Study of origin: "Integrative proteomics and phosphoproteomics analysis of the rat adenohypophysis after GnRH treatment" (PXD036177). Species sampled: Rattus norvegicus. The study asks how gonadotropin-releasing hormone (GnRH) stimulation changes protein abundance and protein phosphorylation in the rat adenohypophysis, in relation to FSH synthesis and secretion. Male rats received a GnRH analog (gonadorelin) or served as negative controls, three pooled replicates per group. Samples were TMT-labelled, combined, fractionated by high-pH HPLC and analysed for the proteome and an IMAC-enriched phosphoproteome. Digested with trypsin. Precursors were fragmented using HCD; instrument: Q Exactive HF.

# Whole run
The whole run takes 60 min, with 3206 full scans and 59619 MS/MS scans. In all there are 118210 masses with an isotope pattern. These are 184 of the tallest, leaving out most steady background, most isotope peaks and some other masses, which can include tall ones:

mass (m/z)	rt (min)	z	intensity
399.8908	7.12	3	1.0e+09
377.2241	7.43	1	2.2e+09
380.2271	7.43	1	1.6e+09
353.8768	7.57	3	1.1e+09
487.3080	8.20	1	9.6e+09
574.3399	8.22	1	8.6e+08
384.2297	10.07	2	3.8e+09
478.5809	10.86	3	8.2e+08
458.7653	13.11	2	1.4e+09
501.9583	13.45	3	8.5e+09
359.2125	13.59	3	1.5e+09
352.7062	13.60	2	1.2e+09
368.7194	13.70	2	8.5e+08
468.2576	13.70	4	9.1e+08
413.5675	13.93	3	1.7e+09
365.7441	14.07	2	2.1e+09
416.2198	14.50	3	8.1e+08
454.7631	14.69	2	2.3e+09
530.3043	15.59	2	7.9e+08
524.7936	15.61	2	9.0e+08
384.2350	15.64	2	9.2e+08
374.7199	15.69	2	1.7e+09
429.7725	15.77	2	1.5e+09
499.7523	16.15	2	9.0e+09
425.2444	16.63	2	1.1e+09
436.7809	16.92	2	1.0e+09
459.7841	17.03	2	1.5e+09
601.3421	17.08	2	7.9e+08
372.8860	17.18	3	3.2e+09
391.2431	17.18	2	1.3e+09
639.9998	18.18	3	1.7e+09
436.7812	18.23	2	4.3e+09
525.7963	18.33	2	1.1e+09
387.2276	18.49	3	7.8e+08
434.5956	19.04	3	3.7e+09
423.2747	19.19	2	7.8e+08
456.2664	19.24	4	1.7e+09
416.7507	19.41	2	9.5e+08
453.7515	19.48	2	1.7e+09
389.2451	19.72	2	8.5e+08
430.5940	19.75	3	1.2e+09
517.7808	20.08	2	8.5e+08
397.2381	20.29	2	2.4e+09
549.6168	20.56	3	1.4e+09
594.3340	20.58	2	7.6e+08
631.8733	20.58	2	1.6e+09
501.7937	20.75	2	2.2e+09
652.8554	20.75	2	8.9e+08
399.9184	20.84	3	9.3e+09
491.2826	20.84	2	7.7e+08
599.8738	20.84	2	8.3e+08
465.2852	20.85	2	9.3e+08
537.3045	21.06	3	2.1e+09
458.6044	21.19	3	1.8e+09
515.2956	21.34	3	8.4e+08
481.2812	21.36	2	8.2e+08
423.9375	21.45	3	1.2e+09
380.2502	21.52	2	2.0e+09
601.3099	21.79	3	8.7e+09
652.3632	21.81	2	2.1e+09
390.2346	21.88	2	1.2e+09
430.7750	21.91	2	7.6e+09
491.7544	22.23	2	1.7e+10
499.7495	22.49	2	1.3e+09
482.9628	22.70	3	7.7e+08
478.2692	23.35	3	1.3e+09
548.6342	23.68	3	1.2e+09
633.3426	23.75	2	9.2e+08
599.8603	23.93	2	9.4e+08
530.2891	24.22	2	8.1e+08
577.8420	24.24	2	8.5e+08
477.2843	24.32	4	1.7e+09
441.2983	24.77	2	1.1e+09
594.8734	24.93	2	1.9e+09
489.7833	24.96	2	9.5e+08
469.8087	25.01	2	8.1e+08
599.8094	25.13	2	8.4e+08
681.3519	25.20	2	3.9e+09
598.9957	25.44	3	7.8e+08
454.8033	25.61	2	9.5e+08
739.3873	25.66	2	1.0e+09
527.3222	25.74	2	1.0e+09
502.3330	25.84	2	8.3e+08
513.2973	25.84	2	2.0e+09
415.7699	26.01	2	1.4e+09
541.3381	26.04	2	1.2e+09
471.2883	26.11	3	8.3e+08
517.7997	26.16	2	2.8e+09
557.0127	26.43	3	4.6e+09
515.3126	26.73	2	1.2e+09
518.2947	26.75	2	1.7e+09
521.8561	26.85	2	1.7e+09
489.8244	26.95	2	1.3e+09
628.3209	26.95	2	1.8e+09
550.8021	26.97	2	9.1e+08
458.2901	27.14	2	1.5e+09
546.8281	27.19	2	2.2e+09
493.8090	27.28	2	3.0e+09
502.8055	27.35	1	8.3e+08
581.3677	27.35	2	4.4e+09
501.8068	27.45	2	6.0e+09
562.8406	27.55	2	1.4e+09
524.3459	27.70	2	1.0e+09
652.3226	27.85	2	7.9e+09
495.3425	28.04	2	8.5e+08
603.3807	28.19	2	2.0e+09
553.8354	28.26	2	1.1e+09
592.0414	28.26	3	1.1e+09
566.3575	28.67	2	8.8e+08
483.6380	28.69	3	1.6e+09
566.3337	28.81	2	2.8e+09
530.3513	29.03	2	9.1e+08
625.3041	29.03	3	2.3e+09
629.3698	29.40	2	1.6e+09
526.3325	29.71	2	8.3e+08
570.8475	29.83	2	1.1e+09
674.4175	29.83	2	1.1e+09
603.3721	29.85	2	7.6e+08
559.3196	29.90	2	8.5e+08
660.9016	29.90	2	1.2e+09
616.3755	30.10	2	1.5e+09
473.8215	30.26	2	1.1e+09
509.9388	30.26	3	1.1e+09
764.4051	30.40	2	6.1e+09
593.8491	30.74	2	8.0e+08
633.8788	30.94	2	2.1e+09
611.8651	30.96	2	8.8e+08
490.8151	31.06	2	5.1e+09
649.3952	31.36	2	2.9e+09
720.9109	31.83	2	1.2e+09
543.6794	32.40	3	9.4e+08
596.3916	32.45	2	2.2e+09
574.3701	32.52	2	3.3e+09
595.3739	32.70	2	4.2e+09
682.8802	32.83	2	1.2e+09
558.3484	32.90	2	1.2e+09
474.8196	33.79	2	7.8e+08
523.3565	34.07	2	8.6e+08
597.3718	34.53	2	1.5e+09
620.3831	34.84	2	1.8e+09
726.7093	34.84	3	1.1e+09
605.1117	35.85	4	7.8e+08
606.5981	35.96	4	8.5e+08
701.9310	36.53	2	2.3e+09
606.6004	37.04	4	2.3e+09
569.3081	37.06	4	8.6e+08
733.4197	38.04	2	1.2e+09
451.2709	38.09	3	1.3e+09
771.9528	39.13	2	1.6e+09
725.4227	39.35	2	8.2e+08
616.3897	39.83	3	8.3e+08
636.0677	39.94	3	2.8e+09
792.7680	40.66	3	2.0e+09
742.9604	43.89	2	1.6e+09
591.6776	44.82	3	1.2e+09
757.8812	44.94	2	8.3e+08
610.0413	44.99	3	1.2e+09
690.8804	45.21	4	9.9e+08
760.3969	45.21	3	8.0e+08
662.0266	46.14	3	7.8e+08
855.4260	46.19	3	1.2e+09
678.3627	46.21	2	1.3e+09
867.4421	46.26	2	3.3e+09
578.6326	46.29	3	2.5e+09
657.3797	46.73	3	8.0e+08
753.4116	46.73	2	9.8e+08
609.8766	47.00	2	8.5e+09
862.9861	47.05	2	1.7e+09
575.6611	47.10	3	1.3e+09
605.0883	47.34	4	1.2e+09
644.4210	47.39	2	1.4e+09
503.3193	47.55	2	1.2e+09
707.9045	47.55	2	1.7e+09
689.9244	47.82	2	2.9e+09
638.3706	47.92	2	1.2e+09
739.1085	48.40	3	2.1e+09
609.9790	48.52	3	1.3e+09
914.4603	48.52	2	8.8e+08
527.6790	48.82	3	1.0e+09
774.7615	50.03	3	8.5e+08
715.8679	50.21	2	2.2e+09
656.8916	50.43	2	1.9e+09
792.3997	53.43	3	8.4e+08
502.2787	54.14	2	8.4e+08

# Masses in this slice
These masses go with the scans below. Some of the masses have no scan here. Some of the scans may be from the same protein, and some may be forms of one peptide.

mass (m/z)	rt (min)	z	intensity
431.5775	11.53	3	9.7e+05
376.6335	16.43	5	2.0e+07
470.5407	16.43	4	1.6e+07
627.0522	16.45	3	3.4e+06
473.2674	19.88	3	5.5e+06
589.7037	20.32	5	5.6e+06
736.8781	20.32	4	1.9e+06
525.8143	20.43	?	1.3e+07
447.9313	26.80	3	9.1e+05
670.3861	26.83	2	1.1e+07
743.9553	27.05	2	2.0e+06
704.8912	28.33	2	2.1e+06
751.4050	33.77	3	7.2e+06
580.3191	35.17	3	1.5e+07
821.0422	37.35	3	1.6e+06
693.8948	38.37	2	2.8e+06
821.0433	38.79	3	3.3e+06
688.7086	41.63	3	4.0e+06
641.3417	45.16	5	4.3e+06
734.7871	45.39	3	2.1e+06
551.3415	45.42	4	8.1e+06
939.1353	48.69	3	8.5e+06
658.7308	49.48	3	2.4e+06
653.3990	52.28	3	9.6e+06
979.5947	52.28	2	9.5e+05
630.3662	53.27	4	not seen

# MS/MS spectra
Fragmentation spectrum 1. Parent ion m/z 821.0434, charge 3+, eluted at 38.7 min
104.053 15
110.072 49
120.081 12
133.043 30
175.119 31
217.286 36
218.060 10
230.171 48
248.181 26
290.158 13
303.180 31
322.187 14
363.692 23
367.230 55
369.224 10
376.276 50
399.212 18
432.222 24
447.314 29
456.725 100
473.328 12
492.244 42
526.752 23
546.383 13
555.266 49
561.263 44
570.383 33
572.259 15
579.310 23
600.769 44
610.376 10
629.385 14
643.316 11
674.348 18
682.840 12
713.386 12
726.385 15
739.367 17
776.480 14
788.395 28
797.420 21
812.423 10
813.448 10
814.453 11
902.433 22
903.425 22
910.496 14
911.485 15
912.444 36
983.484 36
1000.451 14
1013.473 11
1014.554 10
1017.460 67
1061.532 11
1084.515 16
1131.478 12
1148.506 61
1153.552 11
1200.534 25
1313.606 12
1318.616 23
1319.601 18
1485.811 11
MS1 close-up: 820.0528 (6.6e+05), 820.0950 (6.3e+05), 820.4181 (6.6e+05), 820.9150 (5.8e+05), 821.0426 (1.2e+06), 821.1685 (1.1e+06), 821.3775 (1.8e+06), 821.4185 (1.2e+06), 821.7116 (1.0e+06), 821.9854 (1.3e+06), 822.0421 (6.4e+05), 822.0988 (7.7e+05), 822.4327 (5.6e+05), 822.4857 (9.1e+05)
Assignment: (+229.16)-HPDFADAC(+57.02)GLMNN(+0.98)NIEEQR (55%); or (+229.16)-HPDFADAC(+57.02)GLMN(+0.98)NNIEEQR (40%); or (+229.16)-HPDFADAC(+57.02)GLMNNN(+0.98)IEEQR (5%)
The fragments leave the site open.
Source protein: Dynamin-1-like protein (Dnm1l, O35303)
Peak assignments for the leading candidate:
y1	175.119
y2	303.180
y3	432.222
y4	561.263
y5	674.348
y6	788.395
y7	903.425
y8	1017.460
y9	1148.506
y11	1318.616
b1	367.230
b3	579.310
b3(2+)	290.158
b4	726.385
b4(2+)	363.692
b5	797.420
b5(2+)	399.212
b6	912.444
b6(2+)	456.725
b7	983.484
b7(2+)	492.244
b8(2+)	572.259
b9	1200.534
b9(2+)	600.769
b10	1313.606
y9-NH3	1131.478
internal C(+57.02)G	218.060
imm(M)	104.053
imm(H)	110.072
imm(F)	120.081
imm(C(cam))	133.043
whole tag	230.171

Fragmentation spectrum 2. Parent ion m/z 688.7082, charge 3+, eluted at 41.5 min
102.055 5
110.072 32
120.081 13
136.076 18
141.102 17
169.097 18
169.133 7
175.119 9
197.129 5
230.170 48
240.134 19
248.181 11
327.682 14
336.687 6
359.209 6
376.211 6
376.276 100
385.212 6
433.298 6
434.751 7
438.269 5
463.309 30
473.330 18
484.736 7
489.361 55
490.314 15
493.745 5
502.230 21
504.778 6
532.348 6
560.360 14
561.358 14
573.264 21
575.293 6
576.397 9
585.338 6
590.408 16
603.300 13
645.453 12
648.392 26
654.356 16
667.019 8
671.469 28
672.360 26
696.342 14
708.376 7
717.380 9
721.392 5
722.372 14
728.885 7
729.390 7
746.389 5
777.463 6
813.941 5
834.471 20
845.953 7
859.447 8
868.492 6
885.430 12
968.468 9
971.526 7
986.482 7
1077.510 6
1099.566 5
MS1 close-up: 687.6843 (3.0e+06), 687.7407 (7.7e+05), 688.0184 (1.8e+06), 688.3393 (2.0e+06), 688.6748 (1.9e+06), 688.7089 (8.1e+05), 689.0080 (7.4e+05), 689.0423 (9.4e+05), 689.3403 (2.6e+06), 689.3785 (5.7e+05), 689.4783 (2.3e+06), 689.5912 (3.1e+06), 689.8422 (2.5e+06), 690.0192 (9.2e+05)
Assignment: (+229.16)-GNSSFYTLTSSNISK(+229.16) (99%)
Source protein: Nuclear pore complex protein Nup133 (Nup133, D3Z8B2)
Peak assignments:
y1	376.276
y2	463.309
y3	576.397
y5	777.463
b4	575.293
b5	722.372
b6	885.430
b7	986.482
b8	1099.566
b7-H2O	968.468
imm(F)	120.081
imm(Y)	136.076
whole tag	230.170

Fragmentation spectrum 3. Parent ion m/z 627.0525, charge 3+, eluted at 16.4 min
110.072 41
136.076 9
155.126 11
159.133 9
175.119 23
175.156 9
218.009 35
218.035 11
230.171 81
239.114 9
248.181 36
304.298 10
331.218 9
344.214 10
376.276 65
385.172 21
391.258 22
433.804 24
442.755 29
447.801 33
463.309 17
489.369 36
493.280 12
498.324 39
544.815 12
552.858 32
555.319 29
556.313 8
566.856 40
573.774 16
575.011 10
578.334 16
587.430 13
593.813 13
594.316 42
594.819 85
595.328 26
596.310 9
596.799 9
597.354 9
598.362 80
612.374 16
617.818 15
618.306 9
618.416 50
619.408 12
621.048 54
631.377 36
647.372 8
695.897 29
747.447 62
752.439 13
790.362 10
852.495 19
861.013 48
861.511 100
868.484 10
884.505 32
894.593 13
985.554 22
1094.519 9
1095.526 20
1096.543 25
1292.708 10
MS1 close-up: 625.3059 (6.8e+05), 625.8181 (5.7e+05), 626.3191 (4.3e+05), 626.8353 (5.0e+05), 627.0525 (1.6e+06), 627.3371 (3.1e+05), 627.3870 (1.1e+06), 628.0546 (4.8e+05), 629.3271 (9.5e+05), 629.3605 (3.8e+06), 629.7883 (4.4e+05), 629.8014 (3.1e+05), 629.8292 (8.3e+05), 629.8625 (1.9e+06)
Assignment: (+229.16)-K(+229.16)HGLTHEELK(+229.16) (99%)
Source protein: Thyroid hormone receptor-associated protein 3 (Thrap3, Q5M7V8)
Peak assignments:
y1	376.276
y4	747.447
y5	884.505
y5(2+)	442.755
y6	985.554
y6(2+)	493.280
y8(2+)	578.334
y9	1292.708
b1	587.430
b3(2+)	391.258
b4	894.593
b4(2+)	447.801
b5(2+)	498.324
b6(2+)	566.856
b7(2+)	631.377
b8(2+)	695.897
b9(2+)	752.439
p-H2O(3+)	621.048
imm(H)	110.072
whole tag	230.171

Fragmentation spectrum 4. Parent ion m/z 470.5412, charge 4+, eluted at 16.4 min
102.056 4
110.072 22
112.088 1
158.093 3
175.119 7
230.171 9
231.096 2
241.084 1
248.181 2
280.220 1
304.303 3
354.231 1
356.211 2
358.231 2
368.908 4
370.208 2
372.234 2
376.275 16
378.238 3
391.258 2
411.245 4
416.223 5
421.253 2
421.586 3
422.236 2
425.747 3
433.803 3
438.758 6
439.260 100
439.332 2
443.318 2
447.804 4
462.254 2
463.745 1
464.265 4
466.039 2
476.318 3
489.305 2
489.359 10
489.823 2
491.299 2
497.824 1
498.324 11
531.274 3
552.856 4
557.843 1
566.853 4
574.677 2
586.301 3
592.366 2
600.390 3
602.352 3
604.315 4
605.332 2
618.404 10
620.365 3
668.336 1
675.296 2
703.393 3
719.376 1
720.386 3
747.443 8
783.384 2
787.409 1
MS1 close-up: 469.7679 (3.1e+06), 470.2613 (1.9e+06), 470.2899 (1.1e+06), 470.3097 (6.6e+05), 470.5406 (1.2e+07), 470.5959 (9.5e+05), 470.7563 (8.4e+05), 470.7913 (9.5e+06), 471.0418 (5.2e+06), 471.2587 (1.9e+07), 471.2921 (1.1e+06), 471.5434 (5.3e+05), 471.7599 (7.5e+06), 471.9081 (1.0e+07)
The same neutral mass as scan 3, at another charge and at about the same time. Shared peaks include that scan's b3(2+), b4(2+), b5(2+), b6(2+), y1 and y4.
Assignment: (+229.16)-K(+229.16)HGLTHEELK(+229.16) (99%)
Source protein: Thyroid hormone receptor-associated protein 3 (Thrap3, Q5M7V8)
Peak assignments:
y1	376.275
y2	489.359
y3	618.404
y4	747.443
b3(2+)	391.258
b4(2+)	447.804
b5(2+)	498.324
b6(2+)	566.853
b6(3+)	378.238
b7(3+)	421.253
b8(3+)	464.265
y3-H2O	600.390
b2-NH3(2+)	354.231
b6-H2O(2+)	557.843
p-H2O(4+)	466.039
imm(E)	102.056
imm(H)	110.072
whole tag	230.171
b7(3+) isotope	421.586

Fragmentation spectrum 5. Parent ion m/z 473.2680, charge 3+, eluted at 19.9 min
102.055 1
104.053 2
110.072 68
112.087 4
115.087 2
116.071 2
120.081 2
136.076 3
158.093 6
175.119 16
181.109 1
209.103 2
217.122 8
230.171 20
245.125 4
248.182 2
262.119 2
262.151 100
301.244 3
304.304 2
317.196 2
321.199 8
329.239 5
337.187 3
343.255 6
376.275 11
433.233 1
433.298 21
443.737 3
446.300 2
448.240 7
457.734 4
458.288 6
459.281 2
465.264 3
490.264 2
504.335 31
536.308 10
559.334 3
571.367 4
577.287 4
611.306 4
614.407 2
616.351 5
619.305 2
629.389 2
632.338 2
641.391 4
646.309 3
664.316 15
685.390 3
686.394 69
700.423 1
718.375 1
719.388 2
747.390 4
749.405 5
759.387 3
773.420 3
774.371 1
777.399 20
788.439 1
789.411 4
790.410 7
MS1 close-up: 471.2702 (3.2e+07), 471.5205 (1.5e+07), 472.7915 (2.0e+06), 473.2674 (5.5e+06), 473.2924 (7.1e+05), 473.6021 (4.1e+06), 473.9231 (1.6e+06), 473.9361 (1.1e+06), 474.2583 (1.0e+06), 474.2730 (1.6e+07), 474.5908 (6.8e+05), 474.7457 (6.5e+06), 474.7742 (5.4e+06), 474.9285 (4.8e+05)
Assignment: (+229.16)-W(+31.99)ESLHAGK(+229.16) (90%)
Source protein: Thyroid hormone receptor-associated protein 3 (Thrap3, Q5M7V8)
Peak assignments:
y1	376.275
y2	433.298
y3	504.335
y4	641.391
y4(2+)	321.199
b1	448.240
b2	577.287
b3	664.316
b4	777.399
b5(2+)	457.734
b3-H2O	646.309
b4-H2O	759.387
a4	749.405
imm(E)	102.055
imm(H)	110.072
whole tag	230.171

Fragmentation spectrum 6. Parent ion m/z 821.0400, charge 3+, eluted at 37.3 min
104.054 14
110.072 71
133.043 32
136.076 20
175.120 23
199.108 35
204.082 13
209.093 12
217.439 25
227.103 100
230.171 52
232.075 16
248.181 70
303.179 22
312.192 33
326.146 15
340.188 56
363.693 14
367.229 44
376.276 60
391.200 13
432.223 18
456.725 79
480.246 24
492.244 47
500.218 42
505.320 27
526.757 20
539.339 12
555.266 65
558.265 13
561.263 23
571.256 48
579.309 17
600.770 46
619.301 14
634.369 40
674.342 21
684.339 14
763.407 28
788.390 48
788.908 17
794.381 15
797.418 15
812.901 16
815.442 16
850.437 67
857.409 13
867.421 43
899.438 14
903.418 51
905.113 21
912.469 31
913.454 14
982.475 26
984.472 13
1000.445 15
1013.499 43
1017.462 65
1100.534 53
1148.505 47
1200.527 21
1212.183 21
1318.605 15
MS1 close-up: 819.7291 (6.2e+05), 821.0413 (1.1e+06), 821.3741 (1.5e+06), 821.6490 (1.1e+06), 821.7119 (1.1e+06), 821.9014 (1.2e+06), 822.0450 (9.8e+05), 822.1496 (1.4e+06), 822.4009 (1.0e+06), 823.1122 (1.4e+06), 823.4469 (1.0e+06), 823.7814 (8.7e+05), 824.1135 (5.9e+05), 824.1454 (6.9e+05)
Assignment: (+229.16)-HPDFADAC(+57.02)GLMNN(+0.98)NIEEQR (90%); or (+229.16)-HPDFADAC(+57.02)GLMNNN(+0.98)IEEQR (5%)
The fragments leave the site open.
Source protein: Dynamin-1-like protein (Dnm1l, O35303)
Peak assignments for the leading candidate:
y1	175.120
y2	303.179
y3	432.223
y4	561.263
y5	674.342
y6	788.390
y7	903.418
y8	1017.462
y9	1148.505
y11	1318.605
b1	367.229
b3	579.309
b4(2+)	363.693
b5	797.418
b6(2+)	456.725
b7(2+)	492.244
b9	1200.527
b9(2+)	600.770
y8-NH3	1000.445
imm(M)	104.054
imm(H)	110.072
imm(C(cam))	133.043
whole tag	230.171

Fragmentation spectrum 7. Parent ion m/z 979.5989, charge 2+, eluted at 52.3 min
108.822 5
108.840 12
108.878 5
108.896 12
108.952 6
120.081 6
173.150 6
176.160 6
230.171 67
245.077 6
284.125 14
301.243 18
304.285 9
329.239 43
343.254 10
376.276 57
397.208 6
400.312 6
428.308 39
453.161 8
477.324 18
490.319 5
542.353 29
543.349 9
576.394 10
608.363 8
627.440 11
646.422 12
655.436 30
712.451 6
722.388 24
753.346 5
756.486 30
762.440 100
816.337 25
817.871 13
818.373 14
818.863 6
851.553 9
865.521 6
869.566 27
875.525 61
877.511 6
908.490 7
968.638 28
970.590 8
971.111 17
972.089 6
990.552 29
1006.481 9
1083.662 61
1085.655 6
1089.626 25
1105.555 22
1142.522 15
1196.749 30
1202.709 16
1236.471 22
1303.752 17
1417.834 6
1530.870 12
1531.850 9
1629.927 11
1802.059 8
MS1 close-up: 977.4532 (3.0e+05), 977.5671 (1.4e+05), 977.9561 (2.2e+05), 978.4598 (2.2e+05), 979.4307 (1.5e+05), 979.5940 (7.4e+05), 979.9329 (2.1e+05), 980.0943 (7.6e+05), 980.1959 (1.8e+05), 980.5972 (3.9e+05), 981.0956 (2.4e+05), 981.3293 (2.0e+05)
Assignment: (+229.16)-VVNLTLVDLPGMTK(+229.16) (99%)
Source protein: Dynamin-1-like protein (Dnm1l, O35303)
Peak assignments:
y1	376.276
y2	477.324
y3	608.363
y5	762.440
y6	875.525
y7	990.552
y8	1089.626
y9	1202.709
y10	1303.752
y12	1530.870
b1	329.239
b2	428.308
b3	542.353
b4	655.436
b5	756.486
b6	869.566
b7	968.638
b8	1083.662
b9	1196.749
b6-H2O	851.553
a1	301.243
a2	400.312
a4	627.440
p-H2O(2+)	970.590
whole tag	230.171

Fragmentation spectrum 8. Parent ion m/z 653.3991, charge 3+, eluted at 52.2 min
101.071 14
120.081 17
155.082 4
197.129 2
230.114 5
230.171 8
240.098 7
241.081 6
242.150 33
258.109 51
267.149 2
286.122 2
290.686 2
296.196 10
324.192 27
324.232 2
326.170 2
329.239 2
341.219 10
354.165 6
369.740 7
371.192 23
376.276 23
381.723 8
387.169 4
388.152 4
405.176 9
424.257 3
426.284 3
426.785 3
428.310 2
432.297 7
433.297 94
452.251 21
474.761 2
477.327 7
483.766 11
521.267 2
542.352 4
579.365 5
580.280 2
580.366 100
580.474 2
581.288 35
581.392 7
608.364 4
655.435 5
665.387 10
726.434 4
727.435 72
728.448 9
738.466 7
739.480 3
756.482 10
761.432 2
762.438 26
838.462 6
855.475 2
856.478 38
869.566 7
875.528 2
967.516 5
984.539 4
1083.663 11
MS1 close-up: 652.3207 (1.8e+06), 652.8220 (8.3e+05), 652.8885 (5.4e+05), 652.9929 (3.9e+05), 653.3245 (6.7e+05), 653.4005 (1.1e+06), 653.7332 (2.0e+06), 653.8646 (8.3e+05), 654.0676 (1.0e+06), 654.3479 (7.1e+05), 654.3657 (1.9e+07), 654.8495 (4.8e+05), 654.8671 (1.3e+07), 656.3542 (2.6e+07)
The same neutral mass as scan 7, in a different charge state and at about the same time. Shared peaks include that scan's b5, b6, b8, y1, y2, y3, y5 and y6.
Assignment: (+229.16)-VVNLTLVDLPGMTK(+229.16) (99%)
Source protein: Dynamin-1-like protein (Dnm1l, O35303)
Peak assignments:
y1	376.276
y2	477.327
y3	608.364
y4	665.387
y5	762.438
y5(2+)	381.723
y6	875.528
b1	329.239
b2	428.310
b3	542.352
b4	655.435
b5	756.482
b6	869.566
b8	1083.663
y4-H2O(2+)	324.192
b5-H2O	738.466
whole tag	230.171

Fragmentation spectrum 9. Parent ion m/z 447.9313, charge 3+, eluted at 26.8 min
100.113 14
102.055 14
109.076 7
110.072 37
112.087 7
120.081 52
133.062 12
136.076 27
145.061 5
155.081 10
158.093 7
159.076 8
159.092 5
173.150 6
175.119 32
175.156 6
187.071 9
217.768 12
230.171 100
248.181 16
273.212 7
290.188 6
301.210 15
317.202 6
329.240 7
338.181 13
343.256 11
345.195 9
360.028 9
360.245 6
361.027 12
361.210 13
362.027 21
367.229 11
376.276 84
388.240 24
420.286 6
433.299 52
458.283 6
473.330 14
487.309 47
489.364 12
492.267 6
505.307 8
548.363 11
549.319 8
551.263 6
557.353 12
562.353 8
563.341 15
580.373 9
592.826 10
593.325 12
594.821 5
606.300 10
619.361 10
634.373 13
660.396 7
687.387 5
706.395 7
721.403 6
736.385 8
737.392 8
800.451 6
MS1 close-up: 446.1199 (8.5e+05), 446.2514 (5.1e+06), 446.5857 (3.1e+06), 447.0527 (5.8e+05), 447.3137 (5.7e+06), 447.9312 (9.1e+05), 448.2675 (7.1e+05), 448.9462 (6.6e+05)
Assignment: (+229.16)-SAVFSGEGK(+229.16) at M+2 (90%)
Source protein: Pleckstrin homology domain containing A6 (Plekha6, A0A8I6AI30)
Peak assignments:
y1	376.276
y2	433.299
y4	619.361
y5	706.395
b1	317.202
b2	388.240
b3	487.309
b4	634.373
b5	721.403
a2	360.245
imm(E)	102.055
imm(F)	120.081
whole tag	230.171

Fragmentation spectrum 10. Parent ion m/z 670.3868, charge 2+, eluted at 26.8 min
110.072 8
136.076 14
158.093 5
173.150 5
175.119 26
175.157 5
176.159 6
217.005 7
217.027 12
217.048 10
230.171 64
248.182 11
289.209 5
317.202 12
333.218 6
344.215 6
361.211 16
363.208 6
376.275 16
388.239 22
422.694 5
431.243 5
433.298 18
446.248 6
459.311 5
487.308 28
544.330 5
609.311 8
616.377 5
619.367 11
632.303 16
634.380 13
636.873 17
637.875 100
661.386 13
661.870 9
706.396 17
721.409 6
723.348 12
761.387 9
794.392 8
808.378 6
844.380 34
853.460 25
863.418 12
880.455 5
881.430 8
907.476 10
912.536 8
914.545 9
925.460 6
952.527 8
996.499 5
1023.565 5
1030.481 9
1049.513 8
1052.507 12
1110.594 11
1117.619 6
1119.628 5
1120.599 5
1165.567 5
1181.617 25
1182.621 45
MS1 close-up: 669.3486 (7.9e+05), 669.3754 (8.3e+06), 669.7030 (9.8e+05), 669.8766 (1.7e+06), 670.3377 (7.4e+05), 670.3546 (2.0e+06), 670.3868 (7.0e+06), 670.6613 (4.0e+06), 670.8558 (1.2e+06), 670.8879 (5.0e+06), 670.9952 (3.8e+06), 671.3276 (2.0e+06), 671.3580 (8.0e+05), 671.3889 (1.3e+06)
Assignment: (+229.16)-SAVFSGEGK(+229.16) (99%)
Source protein: Pleckstrin homology domain containing A6 (Plekha6, A0A8I6AI30)
Peak assignments:
y1	376.275
y2	433.298
y4	619.367
y5	706.396
y6	853.460
y7	952.527
y8	1023.565
b1	317.202
b2	388.239
b3	487.308
b4	634.380
b5	721.409
b7	907.476
y3-H2O	544.330
a1	289.209
a3	459.311
p-H2O(2+)	661.386
p-NH3(2+)	661.870
whole tag	230.171
Apparently also in the isolation window: (+229.16)-TDYNASVSVPDSSGPER [z=3] - y1 175.119, b2 446.248, b3 609.311, y6 632.303, b4 723.348, b5 794.392, y8 844.380, y10 1030.481

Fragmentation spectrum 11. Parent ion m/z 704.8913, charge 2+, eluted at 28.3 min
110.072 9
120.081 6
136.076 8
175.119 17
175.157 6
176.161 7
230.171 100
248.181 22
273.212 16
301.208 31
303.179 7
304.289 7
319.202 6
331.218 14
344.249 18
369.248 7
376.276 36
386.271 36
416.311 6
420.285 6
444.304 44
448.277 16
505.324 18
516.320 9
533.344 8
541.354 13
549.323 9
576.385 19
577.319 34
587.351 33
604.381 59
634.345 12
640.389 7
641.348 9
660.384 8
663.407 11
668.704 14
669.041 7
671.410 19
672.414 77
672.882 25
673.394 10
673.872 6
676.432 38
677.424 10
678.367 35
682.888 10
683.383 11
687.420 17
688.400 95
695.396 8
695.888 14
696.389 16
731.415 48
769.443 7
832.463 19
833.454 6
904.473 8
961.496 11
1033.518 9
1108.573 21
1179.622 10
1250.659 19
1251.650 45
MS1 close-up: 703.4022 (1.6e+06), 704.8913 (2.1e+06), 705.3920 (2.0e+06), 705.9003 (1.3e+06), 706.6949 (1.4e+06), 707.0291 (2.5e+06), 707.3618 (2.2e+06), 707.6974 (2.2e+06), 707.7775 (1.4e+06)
Assignment: (+229.16)-AFETPEEK(+229.16) (99%)
Source protein: Splicing factor Cactin (Cactin, B2GUU0)
Peak assignments:
y1	376.276
y2	505.324
y4	731.415
y5	832.463
y6	961.496
y7	1108.573
b1	301.208
b2	448.277
b3	577.319
b4	678.367
b6	904.473
b7	1033.518
a1	273.212
a2	420.285
a3	549.323
p-H2O(2+)	695.888
imm(F)	120.081
whole tag	230.171
p-H2O(2+) isotope	696.389

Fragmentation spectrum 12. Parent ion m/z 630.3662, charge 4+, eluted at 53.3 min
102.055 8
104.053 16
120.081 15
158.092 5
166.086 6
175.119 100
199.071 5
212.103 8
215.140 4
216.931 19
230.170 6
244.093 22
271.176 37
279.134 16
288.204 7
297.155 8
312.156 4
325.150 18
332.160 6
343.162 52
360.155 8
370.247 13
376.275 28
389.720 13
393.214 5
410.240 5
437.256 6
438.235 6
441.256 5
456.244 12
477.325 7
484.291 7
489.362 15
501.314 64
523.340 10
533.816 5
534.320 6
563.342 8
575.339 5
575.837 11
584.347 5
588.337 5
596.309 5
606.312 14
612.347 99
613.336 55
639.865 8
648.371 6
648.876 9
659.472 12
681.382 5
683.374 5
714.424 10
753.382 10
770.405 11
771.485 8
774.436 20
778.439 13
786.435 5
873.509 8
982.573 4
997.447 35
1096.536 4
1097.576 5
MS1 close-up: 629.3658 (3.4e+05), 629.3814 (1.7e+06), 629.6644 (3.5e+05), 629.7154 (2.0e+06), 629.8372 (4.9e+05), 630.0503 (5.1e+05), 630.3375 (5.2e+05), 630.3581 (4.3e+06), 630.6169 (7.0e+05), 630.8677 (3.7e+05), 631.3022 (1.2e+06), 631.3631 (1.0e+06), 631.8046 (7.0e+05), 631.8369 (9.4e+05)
Assignment: (+229.16)-VFSPNVVNLTLVDLPGM(+15.99)TK(+229.16) (90%)
Source protein: Dynamin-1-like protein (Dnm1l, O35303)
Peak assignments:
y1	376.275
y2	477.325
y4	681.382
y5	778.439
y5(2+)	389.720
b3	563.342
b5	774.436
b6	873.509
y6-H2O(2+)	437.256
imm(M)	104.053
imm(F)	120.081
whole tag	230.170

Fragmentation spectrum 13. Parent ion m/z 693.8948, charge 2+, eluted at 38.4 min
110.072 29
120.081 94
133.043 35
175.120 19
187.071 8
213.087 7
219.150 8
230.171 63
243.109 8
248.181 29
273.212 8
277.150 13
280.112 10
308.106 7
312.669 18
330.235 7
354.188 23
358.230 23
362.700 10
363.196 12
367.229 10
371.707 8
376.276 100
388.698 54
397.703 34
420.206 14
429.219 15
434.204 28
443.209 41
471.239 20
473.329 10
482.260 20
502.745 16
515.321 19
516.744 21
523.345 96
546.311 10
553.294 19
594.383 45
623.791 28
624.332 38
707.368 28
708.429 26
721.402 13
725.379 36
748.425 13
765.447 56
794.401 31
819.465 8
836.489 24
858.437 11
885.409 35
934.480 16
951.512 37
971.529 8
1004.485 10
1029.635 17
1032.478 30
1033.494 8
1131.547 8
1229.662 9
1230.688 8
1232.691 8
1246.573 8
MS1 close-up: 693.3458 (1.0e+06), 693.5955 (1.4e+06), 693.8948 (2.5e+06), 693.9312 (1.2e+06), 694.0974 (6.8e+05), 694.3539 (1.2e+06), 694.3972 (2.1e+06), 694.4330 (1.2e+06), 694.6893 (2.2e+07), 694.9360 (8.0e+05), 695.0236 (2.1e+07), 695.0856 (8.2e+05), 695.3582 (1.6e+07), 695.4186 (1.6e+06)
Assignment: (+229.16)-EQELELLQR (85%); or something unlisted (15%)
Source protein: Splicing factor Cactin (Cactin, B2GUU0)
Peak assignments:
y1	175.120
b5	858.437
b6	971.529
whole tag	230.171
Apparently also in the isolation window: (+229.16)-HDAATC(+57.02)FVDAGNAFK(+229.16) [z=3] - y1 376.276, y2 523.345, b3 553.294, y3 594.383, b4 624.332, y4 708.429, b5 725.379, y5 765.447, y6 836.489, b6 885.409, y7 951.512, b7 1032.478, b8 1131.547, b9 1246.573

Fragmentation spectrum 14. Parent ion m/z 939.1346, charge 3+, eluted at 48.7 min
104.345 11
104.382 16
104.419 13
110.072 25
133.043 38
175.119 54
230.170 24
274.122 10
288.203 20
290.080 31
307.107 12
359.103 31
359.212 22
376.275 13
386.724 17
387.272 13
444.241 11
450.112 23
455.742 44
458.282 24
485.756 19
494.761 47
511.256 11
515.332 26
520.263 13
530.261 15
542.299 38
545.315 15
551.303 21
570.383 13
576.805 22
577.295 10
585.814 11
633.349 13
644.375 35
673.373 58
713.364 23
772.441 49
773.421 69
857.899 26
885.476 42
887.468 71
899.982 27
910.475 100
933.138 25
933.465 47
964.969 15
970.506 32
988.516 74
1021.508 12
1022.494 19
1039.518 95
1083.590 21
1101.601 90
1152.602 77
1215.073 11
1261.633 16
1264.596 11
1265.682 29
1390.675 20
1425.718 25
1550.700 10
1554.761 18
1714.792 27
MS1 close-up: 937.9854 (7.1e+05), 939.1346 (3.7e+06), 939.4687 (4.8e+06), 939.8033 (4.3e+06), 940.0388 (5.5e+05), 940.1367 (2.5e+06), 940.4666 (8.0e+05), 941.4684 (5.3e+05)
Assignment: (+229.16)-EVSQVDTIC(+57.02)EC(+57.02)LLEHEEQVLR (99%)
Source protein: Nuclear pore complex protein Nup133 (Nup133, D3Z8B2)
Peak assignments:
y1	175.119
y2	288.203
y3	387.272
y4	515.332
y5	644.375
y6	773.421
y7	910.475
y7(2+)	455.742
y8	1039.518
y8(2+)	520.263
y9	1152.602
y9(2+)	576.805
y10	1265.682
y10(2+)	633.349
y11	1425.718
y11(2+)	713.364
y12	1554.761
y13	1714.792
y13(2+)	857.899
y15(2+)	964.969
b1	359.212
b2	458.282
b3	545.315
b4	673.373
b5	772.441
b6	887.468
b7	988.516
b8	1101.601
b9	1261.633
b10	1390.675
b11	1550.700
b18(2+)	1215.073
b19(2+)	1264.596
y8-H2O	1021.508
y8-H2O(2+)	511.256
b7-H2O	970.506
b8-H2O	1083.590
p-H2O(3+)	933.138
p-NH3(3+)	933.465
internal IC(+57.02)	274.122
internal C(+57.02)E	290.080
internal C(+57.02)EC(+57.02)	450.112
imm(H)	110.072
imm(C(cam))	133.043
whole tag	230.170

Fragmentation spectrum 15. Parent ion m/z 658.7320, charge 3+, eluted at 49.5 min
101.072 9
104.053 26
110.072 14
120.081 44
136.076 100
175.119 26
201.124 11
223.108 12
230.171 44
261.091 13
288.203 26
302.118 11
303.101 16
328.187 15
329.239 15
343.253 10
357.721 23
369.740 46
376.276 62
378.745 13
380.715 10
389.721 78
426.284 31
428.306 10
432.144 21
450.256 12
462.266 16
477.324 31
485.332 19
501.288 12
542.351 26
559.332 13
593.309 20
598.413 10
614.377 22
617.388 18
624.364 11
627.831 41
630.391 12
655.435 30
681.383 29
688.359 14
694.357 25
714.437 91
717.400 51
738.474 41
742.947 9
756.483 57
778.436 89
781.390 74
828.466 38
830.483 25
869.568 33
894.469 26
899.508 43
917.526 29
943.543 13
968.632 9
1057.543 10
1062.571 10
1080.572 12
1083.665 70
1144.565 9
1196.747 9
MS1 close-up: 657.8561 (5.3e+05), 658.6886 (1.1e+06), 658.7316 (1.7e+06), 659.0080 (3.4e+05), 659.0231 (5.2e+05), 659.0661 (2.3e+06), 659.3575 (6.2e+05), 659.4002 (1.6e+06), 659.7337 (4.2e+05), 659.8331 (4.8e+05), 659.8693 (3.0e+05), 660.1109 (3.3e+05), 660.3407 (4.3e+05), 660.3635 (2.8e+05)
Compared with scan 7, this peptide measures about 15.99 Da heavier. Recurring here: that scan's b4, b5, b6, b7, b8, b9, y1 and y2. Moved by the same mass: that scan's y3 to 624.364, y5 to 778.436.
Assignment: (+229.16)-VVNLTLVDLPGM(+15.99)TK(+229.16) (95%)
Source protein: Dynamin-1-like protein (Dnm1l, O35303)
Peak assignments:
y1	376.276
y2	477.324
y3	624.364
y4	681.383
y5	778.436
y5(2+)	389.721
b1	329.239
b2	428.306
b3	542.351
b4	655.435
b5	756.483
b6	869.568
b7	968.632
b8	1083.665
b9	1196.747
y5-CH4SO	714.437
y5-CH4SO(2+)	357.721
y5-H2O(2+)	380.715
b5-H2O	738.474
internal PGM(+15.99)	302.118
internal LVD	328.187
imm(M)	104.053
whole tag	230.171

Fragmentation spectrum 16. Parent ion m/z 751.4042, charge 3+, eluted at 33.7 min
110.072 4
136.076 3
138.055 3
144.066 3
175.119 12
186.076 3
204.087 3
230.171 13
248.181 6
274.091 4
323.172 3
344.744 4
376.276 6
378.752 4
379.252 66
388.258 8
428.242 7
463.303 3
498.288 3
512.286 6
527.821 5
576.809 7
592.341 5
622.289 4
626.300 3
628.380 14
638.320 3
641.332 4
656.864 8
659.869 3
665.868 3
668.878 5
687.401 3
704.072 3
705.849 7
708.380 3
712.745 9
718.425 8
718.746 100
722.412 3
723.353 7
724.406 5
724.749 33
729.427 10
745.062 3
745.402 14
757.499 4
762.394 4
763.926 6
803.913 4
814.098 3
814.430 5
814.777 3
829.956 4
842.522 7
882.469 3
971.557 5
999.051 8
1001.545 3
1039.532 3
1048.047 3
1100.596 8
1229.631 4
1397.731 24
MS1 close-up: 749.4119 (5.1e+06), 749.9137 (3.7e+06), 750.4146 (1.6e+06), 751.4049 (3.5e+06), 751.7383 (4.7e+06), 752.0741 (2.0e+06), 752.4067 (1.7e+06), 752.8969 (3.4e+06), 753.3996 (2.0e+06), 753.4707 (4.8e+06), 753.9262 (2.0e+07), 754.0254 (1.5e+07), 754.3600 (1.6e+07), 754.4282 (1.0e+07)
Assignment: (+229.16)-TK(+229.16)S(+79.97)PAEEEITPSAVVR (98%)
Source protein: Pleckstrin homology domain containing A6 (Plekha6, A0A8I6AI30)
Peak assignments:
y1	175.119
y6	628.380
y7	729.427
y8	842.522
y9	971.557
y10	1100.596
y11	1229.631
y13	1397.731
b2(2+)	344.744
b3(2+)	428.242
b5(2+)	512.286
b6(2+)	576.809
b7(2+)	641.332
b8(2+)	705.849
b9(2+)	762.394
b3-H3PO4	757.499
b3-H3PO4(2+)	379.252
b5-H3PO4(2+)	463.303
b6-H3PO4(2+)	527.821
b7-H3PO4(2+)	592.341
b8-H3PO4(2+)	656.864
b10-H3PO4(2+)	763.926
b10-H2O(2+)	803.913
p-H3PO4(3+)	718.746
p-H2O(3+)	745.402
whole tag	230.171

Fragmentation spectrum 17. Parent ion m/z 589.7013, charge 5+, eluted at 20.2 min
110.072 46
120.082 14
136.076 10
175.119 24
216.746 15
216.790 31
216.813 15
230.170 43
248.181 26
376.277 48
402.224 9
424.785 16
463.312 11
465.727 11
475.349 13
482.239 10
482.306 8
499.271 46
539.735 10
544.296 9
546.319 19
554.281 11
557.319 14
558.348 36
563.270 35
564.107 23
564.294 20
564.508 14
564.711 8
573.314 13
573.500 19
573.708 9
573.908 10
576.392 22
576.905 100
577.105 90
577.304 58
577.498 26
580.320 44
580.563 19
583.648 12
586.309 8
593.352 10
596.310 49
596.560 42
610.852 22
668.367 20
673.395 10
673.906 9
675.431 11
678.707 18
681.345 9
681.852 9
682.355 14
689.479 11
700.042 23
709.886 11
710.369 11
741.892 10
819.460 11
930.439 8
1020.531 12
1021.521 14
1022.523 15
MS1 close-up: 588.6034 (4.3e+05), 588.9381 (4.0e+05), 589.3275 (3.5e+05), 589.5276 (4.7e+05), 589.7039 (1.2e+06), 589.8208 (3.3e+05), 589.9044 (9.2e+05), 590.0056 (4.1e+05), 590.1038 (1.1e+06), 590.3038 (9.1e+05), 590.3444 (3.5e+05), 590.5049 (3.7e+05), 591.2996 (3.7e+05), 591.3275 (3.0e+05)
Assignment: (+229.16)-M(+15.99)ADFHK(+229.16)EEM(+15.99)DEQDK(+229.16)DK(+229.16) (99%)
Source protein: Thyroid hormone receptor-associated protein 3 (Thrap3, Q5M7V8)
Peak assignments:
y1	376.277
y3(2+)	424.785
y4(2+)	482.306
y5(2+)	546.319
y6(2+)	610.852
y7(2+)	668.367
y8(2+)	741.892
y11(3+)	700.042
b3	563.270
b6(3+)	402.224
y8-CH4SO(2+)	709.886
b3-CH4SO	499.271
p-CH4SO(5+)	576.905
p-NH3(5+)	586.309
imm(H)	110.072
imm(F)	120.082
whole tag	230.170
p-CH4SO(5+) isotope	577.105
p-CH4SO(5+) 2nd isotope	577.304

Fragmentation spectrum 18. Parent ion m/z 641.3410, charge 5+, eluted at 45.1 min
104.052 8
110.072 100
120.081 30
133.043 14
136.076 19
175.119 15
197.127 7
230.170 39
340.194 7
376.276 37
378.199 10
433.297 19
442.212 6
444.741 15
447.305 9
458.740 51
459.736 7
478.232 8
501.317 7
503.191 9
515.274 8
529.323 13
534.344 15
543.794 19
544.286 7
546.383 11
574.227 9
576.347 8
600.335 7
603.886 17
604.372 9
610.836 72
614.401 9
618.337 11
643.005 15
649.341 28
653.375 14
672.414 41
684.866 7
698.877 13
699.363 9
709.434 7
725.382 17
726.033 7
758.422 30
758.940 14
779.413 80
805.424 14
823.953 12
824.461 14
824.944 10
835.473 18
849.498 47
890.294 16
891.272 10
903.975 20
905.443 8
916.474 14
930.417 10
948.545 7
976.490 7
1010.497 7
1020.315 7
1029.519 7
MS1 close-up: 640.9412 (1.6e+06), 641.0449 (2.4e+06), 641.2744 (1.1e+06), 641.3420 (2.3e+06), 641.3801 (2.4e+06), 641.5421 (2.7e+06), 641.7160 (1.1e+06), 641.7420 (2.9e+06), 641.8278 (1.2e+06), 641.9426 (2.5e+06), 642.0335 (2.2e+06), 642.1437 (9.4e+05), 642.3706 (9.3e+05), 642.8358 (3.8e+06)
Assignment: (+229.16)-VATYDHIGPNVC(+57.02)MGDHK(+229.16)PVFLAFR (99%)
Source protein: Inositol polyphosphate-5-phosphatase A (Inpp5a, D3ZZX1)
Peak assignments:
y1	175.119
y5	653.375
y7	849.498
y8(2+)	603.886
y9(2+)	672.414
y11(2+)	758.422
y12(2+)	823.953
y13(2+)	903.975
y17(3+)	725.382
b3	501.317
b5	779.413
b6	916.474
b6(2+)	458.740
b7(2+)	515.274
b8(2+)	543.794
b10(2+)	649.341
b11(2+)	698.877
b15(2+)	930.417
internal PV	197.127
imm(M)	104.052
imm(H)	110.072
imm(F)	120.081
imm(C(cam))	133.043
imm(Y)	136.076
whole tag	230.170
y12(2+) isotope	824.461

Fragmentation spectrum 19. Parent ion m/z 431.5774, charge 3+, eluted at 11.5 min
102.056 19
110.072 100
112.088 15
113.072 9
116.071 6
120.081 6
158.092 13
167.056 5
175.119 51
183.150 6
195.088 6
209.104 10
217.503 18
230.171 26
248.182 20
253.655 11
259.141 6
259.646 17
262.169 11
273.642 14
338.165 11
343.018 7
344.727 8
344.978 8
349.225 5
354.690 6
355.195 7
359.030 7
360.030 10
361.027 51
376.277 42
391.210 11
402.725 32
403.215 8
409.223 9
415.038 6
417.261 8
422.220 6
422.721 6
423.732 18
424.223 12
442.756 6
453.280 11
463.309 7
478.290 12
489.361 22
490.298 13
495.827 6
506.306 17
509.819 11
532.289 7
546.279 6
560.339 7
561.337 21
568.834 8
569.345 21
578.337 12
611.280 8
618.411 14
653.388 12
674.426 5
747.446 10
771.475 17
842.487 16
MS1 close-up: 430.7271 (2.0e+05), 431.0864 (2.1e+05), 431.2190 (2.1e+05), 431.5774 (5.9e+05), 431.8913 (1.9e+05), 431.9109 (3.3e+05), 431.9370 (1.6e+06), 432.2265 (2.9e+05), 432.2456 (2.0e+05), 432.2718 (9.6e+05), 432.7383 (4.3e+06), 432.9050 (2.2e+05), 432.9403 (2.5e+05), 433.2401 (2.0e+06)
Relative to scan 3, the neutral mass is about 586.43 Da lighter. Shared peaks include scan 3's y1, y4, y5(2+) and y8(2+). Moved by the same mass, divided by the ion's charge: that scan's b6(2+) to 273.642 (b5(2+) here), b7(2+) to 338.165 (b6(2+) here).
Assignment: HGLTHEELK(+229.16) (99%)
Source protein: Thyroid hormone receptor-associated protein 3 (Thrap3, Q5M7V8)
Peak assignments:
y1	376.277
y2	489.361
y4	747.446
y5(2+)	442.756
y8(2+)	578.337
b2	195.088
b4	409.223
b5	546.279
b5(2+)	273.642
b6(2+)	338.165
b4-H2O	391.210
imm(E)	102.056
imm(H)	110.072
whole tag	230.171

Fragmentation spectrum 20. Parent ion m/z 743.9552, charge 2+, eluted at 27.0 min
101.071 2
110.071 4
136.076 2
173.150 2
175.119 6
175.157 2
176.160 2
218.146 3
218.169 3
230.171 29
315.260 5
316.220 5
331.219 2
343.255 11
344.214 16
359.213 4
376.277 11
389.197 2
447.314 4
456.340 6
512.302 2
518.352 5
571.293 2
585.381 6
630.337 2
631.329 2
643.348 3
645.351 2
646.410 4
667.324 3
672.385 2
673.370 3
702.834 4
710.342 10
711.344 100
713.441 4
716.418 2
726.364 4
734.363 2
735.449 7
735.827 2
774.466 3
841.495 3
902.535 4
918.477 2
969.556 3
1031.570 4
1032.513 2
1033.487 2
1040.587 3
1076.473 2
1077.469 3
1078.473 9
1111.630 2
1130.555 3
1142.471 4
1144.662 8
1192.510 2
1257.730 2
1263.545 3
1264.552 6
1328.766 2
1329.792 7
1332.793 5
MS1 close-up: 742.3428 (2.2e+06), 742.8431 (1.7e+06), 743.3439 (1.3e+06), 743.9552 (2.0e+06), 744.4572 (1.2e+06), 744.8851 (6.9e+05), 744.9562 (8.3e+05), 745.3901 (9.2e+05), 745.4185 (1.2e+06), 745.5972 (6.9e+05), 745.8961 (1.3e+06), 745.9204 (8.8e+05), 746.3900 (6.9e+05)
Assignment: (+229.16)-ILEQQQAAK(+229.16) (99%)
Source protein: Uncharacterized protein C19orf47 homolog (A0JPQ7)
Peak assignments:
y1	376.277
y2	447.314
y3	518.352
y4	646.410
y5	774.466
y6	902.535
y7	1031.570
y8	1144.662
b1	343.255
b2	456.340
b3	585.381
b4	713.441
b5	841.495
b6	969.556
b7	1040.587
b8	1111.630
a1	315.260
p-NH3(2+)	735.449
imm(Q)	101.071
whole tag	230.171

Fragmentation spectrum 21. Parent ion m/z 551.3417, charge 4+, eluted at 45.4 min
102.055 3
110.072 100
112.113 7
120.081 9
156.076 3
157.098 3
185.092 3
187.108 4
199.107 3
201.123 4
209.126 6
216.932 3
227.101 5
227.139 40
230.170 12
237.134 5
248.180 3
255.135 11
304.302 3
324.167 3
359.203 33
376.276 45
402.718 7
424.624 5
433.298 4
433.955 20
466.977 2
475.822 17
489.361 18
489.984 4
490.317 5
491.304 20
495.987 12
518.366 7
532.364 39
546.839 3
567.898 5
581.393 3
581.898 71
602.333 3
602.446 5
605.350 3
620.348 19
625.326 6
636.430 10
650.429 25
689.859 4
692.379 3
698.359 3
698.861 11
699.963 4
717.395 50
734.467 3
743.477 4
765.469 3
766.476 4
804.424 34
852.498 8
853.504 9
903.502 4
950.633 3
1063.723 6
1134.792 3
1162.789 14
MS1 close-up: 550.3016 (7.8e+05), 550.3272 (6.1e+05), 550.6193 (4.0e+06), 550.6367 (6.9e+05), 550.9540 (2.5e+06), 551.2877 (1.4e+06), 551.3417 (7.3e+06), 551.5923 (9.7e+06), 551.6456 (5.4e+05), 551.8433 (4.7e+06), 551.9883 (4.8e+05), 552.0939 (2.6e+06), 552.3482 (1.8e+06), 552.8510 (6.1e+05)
Assignment: (+229.16)-RPLILQLVHVSPEDK(+229.16) (99%)
Source protein: Dynamin-1-like protein (Dnm1l, O35303)
Peak assignments:
y1	376.276
y2	491.304
y3	620.348
y4	717.395
y4(2+)	359.203
y5	804.424
y5(2+)	402.718
y6	903.502
b6	950.633
b6(2+)	475.822
b7	1063.723
b7(2+)	532.364
b8	1162.789
b8(2+)	581.898
b9(2+)	650.429
b9(3+)	433.955
b10(2+)	699.963
b10(3+)	466.977
b11(2+)	743.477
b11(3+)	495.987
y3-H2O	602.333
b11-H2O(2+)	734.467
a8	1134.792
p-H2O(4+)	546.839
internal SP-CO	157.098
internal SP	185.092
internal VS	187.108
internal PE-CO	199.107
internal PE	227.101
internal VH	237.134
internal HVS	324.167
imm(E)	102.055
imm(H)	110.072
whole tag	230.170

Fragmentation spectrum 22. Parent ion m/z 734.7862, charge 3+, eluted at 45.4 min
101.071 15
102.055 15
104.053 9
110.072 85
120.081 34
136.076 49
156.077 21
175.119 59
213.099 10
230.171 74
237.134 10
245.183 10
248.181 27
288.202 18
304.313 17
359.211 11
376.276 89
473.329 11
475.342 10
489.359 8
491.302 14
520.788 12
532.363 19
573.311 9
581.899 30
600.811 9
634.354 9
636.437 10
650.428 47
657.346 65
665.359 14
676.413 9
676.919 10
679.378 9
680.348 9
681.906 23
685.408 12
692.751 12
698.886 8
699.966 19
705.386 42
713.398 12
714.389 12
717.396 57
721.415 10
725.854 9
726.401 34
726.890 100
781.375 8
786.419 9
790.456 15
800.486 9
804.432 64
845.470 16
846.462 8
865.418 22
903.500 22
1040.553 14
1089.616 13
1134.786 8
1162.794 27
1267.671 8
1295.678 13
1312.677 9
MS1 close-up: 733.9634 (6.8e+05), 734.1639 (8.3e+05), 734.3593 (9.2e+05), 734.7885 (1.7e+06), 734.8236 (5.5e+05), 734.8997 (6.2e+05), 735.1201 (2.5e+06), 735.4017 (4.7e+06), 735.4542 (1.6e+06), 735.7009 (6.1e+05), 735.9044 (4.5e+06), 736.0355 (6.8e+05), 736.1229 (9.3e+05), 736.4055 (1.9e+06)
The same neutral mass as scan 21, in a different charge state and at about the same time. The peaks in common include scan 21's b8(2+), b9(2+), b10(2+), y1, y2, y4, y5 and y6.
Assignment: (+229.16)-RPLILQLVHVSPEDK(+229.16) (98%)
Source protein: Dynamin-1-like protein (Dnm1l, O35303)
Peak assignments:
y1	376.276
y2	491.302
y4	717.396
y5	804.432
y6	903.500
y7	1040.553
y7(2+)	520.788
b7(2+)	532.363
b8	1162.794
b8(2+)	581.899
b9(2+)	650.428
b10(2+)	699.966
y5-H2O	786.419
imm(Q)	101.071
imm(E)	102.055
imm(H)	110.072
whole tag	230.171

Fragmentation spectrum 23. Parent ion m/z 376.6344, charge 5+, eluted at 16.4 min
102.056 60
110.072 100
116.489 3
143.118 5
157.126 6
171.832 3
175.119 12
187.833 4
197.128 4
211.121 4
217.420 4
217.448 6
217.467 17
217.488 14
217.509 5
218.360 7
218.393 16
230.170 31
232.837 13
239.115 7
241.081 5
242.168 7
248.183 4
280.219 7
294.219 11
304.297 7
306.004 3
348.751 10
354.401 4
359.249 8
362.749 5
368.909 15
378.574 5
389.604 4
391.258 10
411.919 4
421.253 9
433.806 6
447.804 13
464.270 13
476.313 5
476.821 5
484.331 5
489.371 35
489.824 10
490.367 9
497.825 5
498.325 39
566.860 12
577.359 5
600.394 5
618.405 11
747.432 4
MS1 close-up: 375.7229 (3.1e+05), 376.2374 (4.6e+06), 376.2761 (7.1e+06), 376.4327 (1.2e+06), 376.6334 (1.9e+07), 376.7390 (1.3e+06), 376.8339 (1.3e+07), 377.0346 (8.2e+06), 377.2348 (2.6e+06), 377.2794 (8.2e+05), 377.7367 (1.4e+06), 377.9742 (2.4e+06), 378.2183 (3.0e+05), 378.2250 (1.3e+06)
Same neutral mass as scan 3, in a different charge state and at about the same time. Shared peaks include scan 3's b3(2+), b4(2+), b5(2+) and b6(2+).
Assignment: (+229.16)-K(+229.16)HGLTHEELK(+229.16) (99%)
Source protein: Thyroid hormone receptor-associated protein 3 (Thrap3, Q5M7V8)
Peak assignments:
y3	618.405
b1(2+)	294.219
b2(2+)	362.749
b2(3+)	242.168
b3(2+)	391.258
b4(2+)	447.804
b5(2+)	498.325
b6(2+)	566.860
b7(3+)	421.253
b8(3+)	464.270
y1-NH3	359.249
y3-H2O	600.394
imm(E)	102.056
imm(H)	110.072
whole tag	230.170

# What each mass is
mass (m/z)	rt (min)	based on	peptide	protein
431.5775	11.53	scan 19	HGLTHEELK(+229.16)	Thrap3
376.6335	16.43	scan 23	(+229.16)-K(+229.16)HGLTHEELK(+229.16)	Thrap3
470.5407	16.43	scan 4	(+229.16)-K(+229.16)HGLTHEELK(+229.16)	Thrap3
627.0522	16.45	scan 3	(+229.16)-K(+229.16)HGLTHEELK(+229.16)	Thrap3
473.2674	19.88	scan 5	(+229.16)-W(+31.99)ESLHAGK(+229.16)	Thrap3
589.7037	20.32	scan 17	(+229.16)-M(+15.99)ADFHK(+229.16)EEM(+15.99)DEQDK(+229.16)DK(+229.16)	Thrap3
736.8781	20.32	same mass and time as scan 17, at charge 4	(+229.16)-M(+15.99)ADFHK(+229.16)EEM(+15.99)DEQDK(+229.16)DK(+229.16)	Thrap3
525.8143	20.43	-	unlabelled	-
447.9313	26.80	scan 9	(+229.16)-SAVFSGEGK(+229.16) at M+2	Plekha6
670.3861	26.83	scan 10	(+229.16)-SAVFSGEGK(+229.16)	Plekha6
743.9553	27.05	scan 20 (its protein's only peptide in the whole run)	(+229.16)-ILEQQQAAK(+229.16)	Uncharacterized protein C19orf47 homolog (A0JPQ7) (rests on one peptide)
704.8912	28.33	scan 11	(+229.16)-AFETPEEK(+229.16)	Cactin
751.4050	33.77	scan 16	(+229.16)-TK(+229.16)S(+79.97)PAEEEITPSAVVR	Plekha6
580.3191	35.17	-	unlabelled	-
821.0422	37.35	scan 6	(+229.16)-HPDFADAC(+57.02)GLMNN(+0.98)NIEEQR (site uncertain)	Dnm1l
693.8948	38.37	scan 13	(+229.16)-EQELELLQR	Cactin
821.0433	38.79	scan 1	(+229.16)-HPDFADAC(+57.02)GLMNN(+0.98)NIEEQR (site uncertain)	Dnm1l
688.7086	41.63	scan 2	(+229.16)-GNSSFYTLTSSNISK(+229.16)	Nup133
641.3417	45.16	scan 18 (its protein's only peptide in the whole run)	(+229.16)-VATYDHIGPNVC(+57.02)MGDHK(+229.16)PVFLAFR	Inpp5a (rests on one peptide)
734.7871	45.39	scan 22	(+229.16)-RPLILQLVHVSPEDK(+229.16)	Dnm1l
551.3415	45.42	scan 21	(+229.16)-RPLILQLVHVSPEDK(+229.16)	Dnm1l
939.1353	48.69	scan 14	(+229.16)-EVSQVDTIC(+57.02)EC(+57.02)LLEHEEQVLR	Nup133
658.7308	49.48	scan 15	(+229.16)-VVNLTLVDLPGM(+15.99)TK(+229.16)	Dnm1l
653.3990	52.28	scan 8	(+229.16)-VVNLTLVDLPGMTK(+229.16)	Dnm1l
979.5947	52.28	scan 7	(+229.16)-VVNLTLVDLPGMTK(+229.16)	Dnm1l
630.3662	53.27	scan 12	(+229.16)-VFSPNVVNLTLVDLPGM(+15.99)TK(+229.16)	Dnm1l

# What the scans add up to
- Scans 1, 6, 7, 8, 12, 15, 21 and 22: 4 peptides of Dynamin-1-like protein (Dnm1l, O35303). These scans cover residues 61-75, 147-165 and 511-529 of its 755 residues.
- Scans 2 and 14: 2 peptides of Nuclear pore complex protein Nup133 (Nup133, D3Z8B2). These scans cover residues 281-295 and 690-710 of its 1154 residues.
- Scans 3, 4, 5, 17, 19 and 23: 4 peptides of Thyroid hormone receptor-associated protein 3 (Thrap3, Q5M7V8). These scans cover residues 419-434, 469-476 and 685-694 of its 951 residues.
- Scans 9, 10 and 16: 2 peptides of Pleckstrin homology domain containing A6 (Plekha6, A0A8I6AI30). These scans cover residues 897-912 and 931-939 of its 1171 residues.
- Scans 11 and 13: 2 peptides of Splicing factor Cactin (Cactin, B2GUU0). These scans cover residues 176-183 and 279-287 of its 764 residues.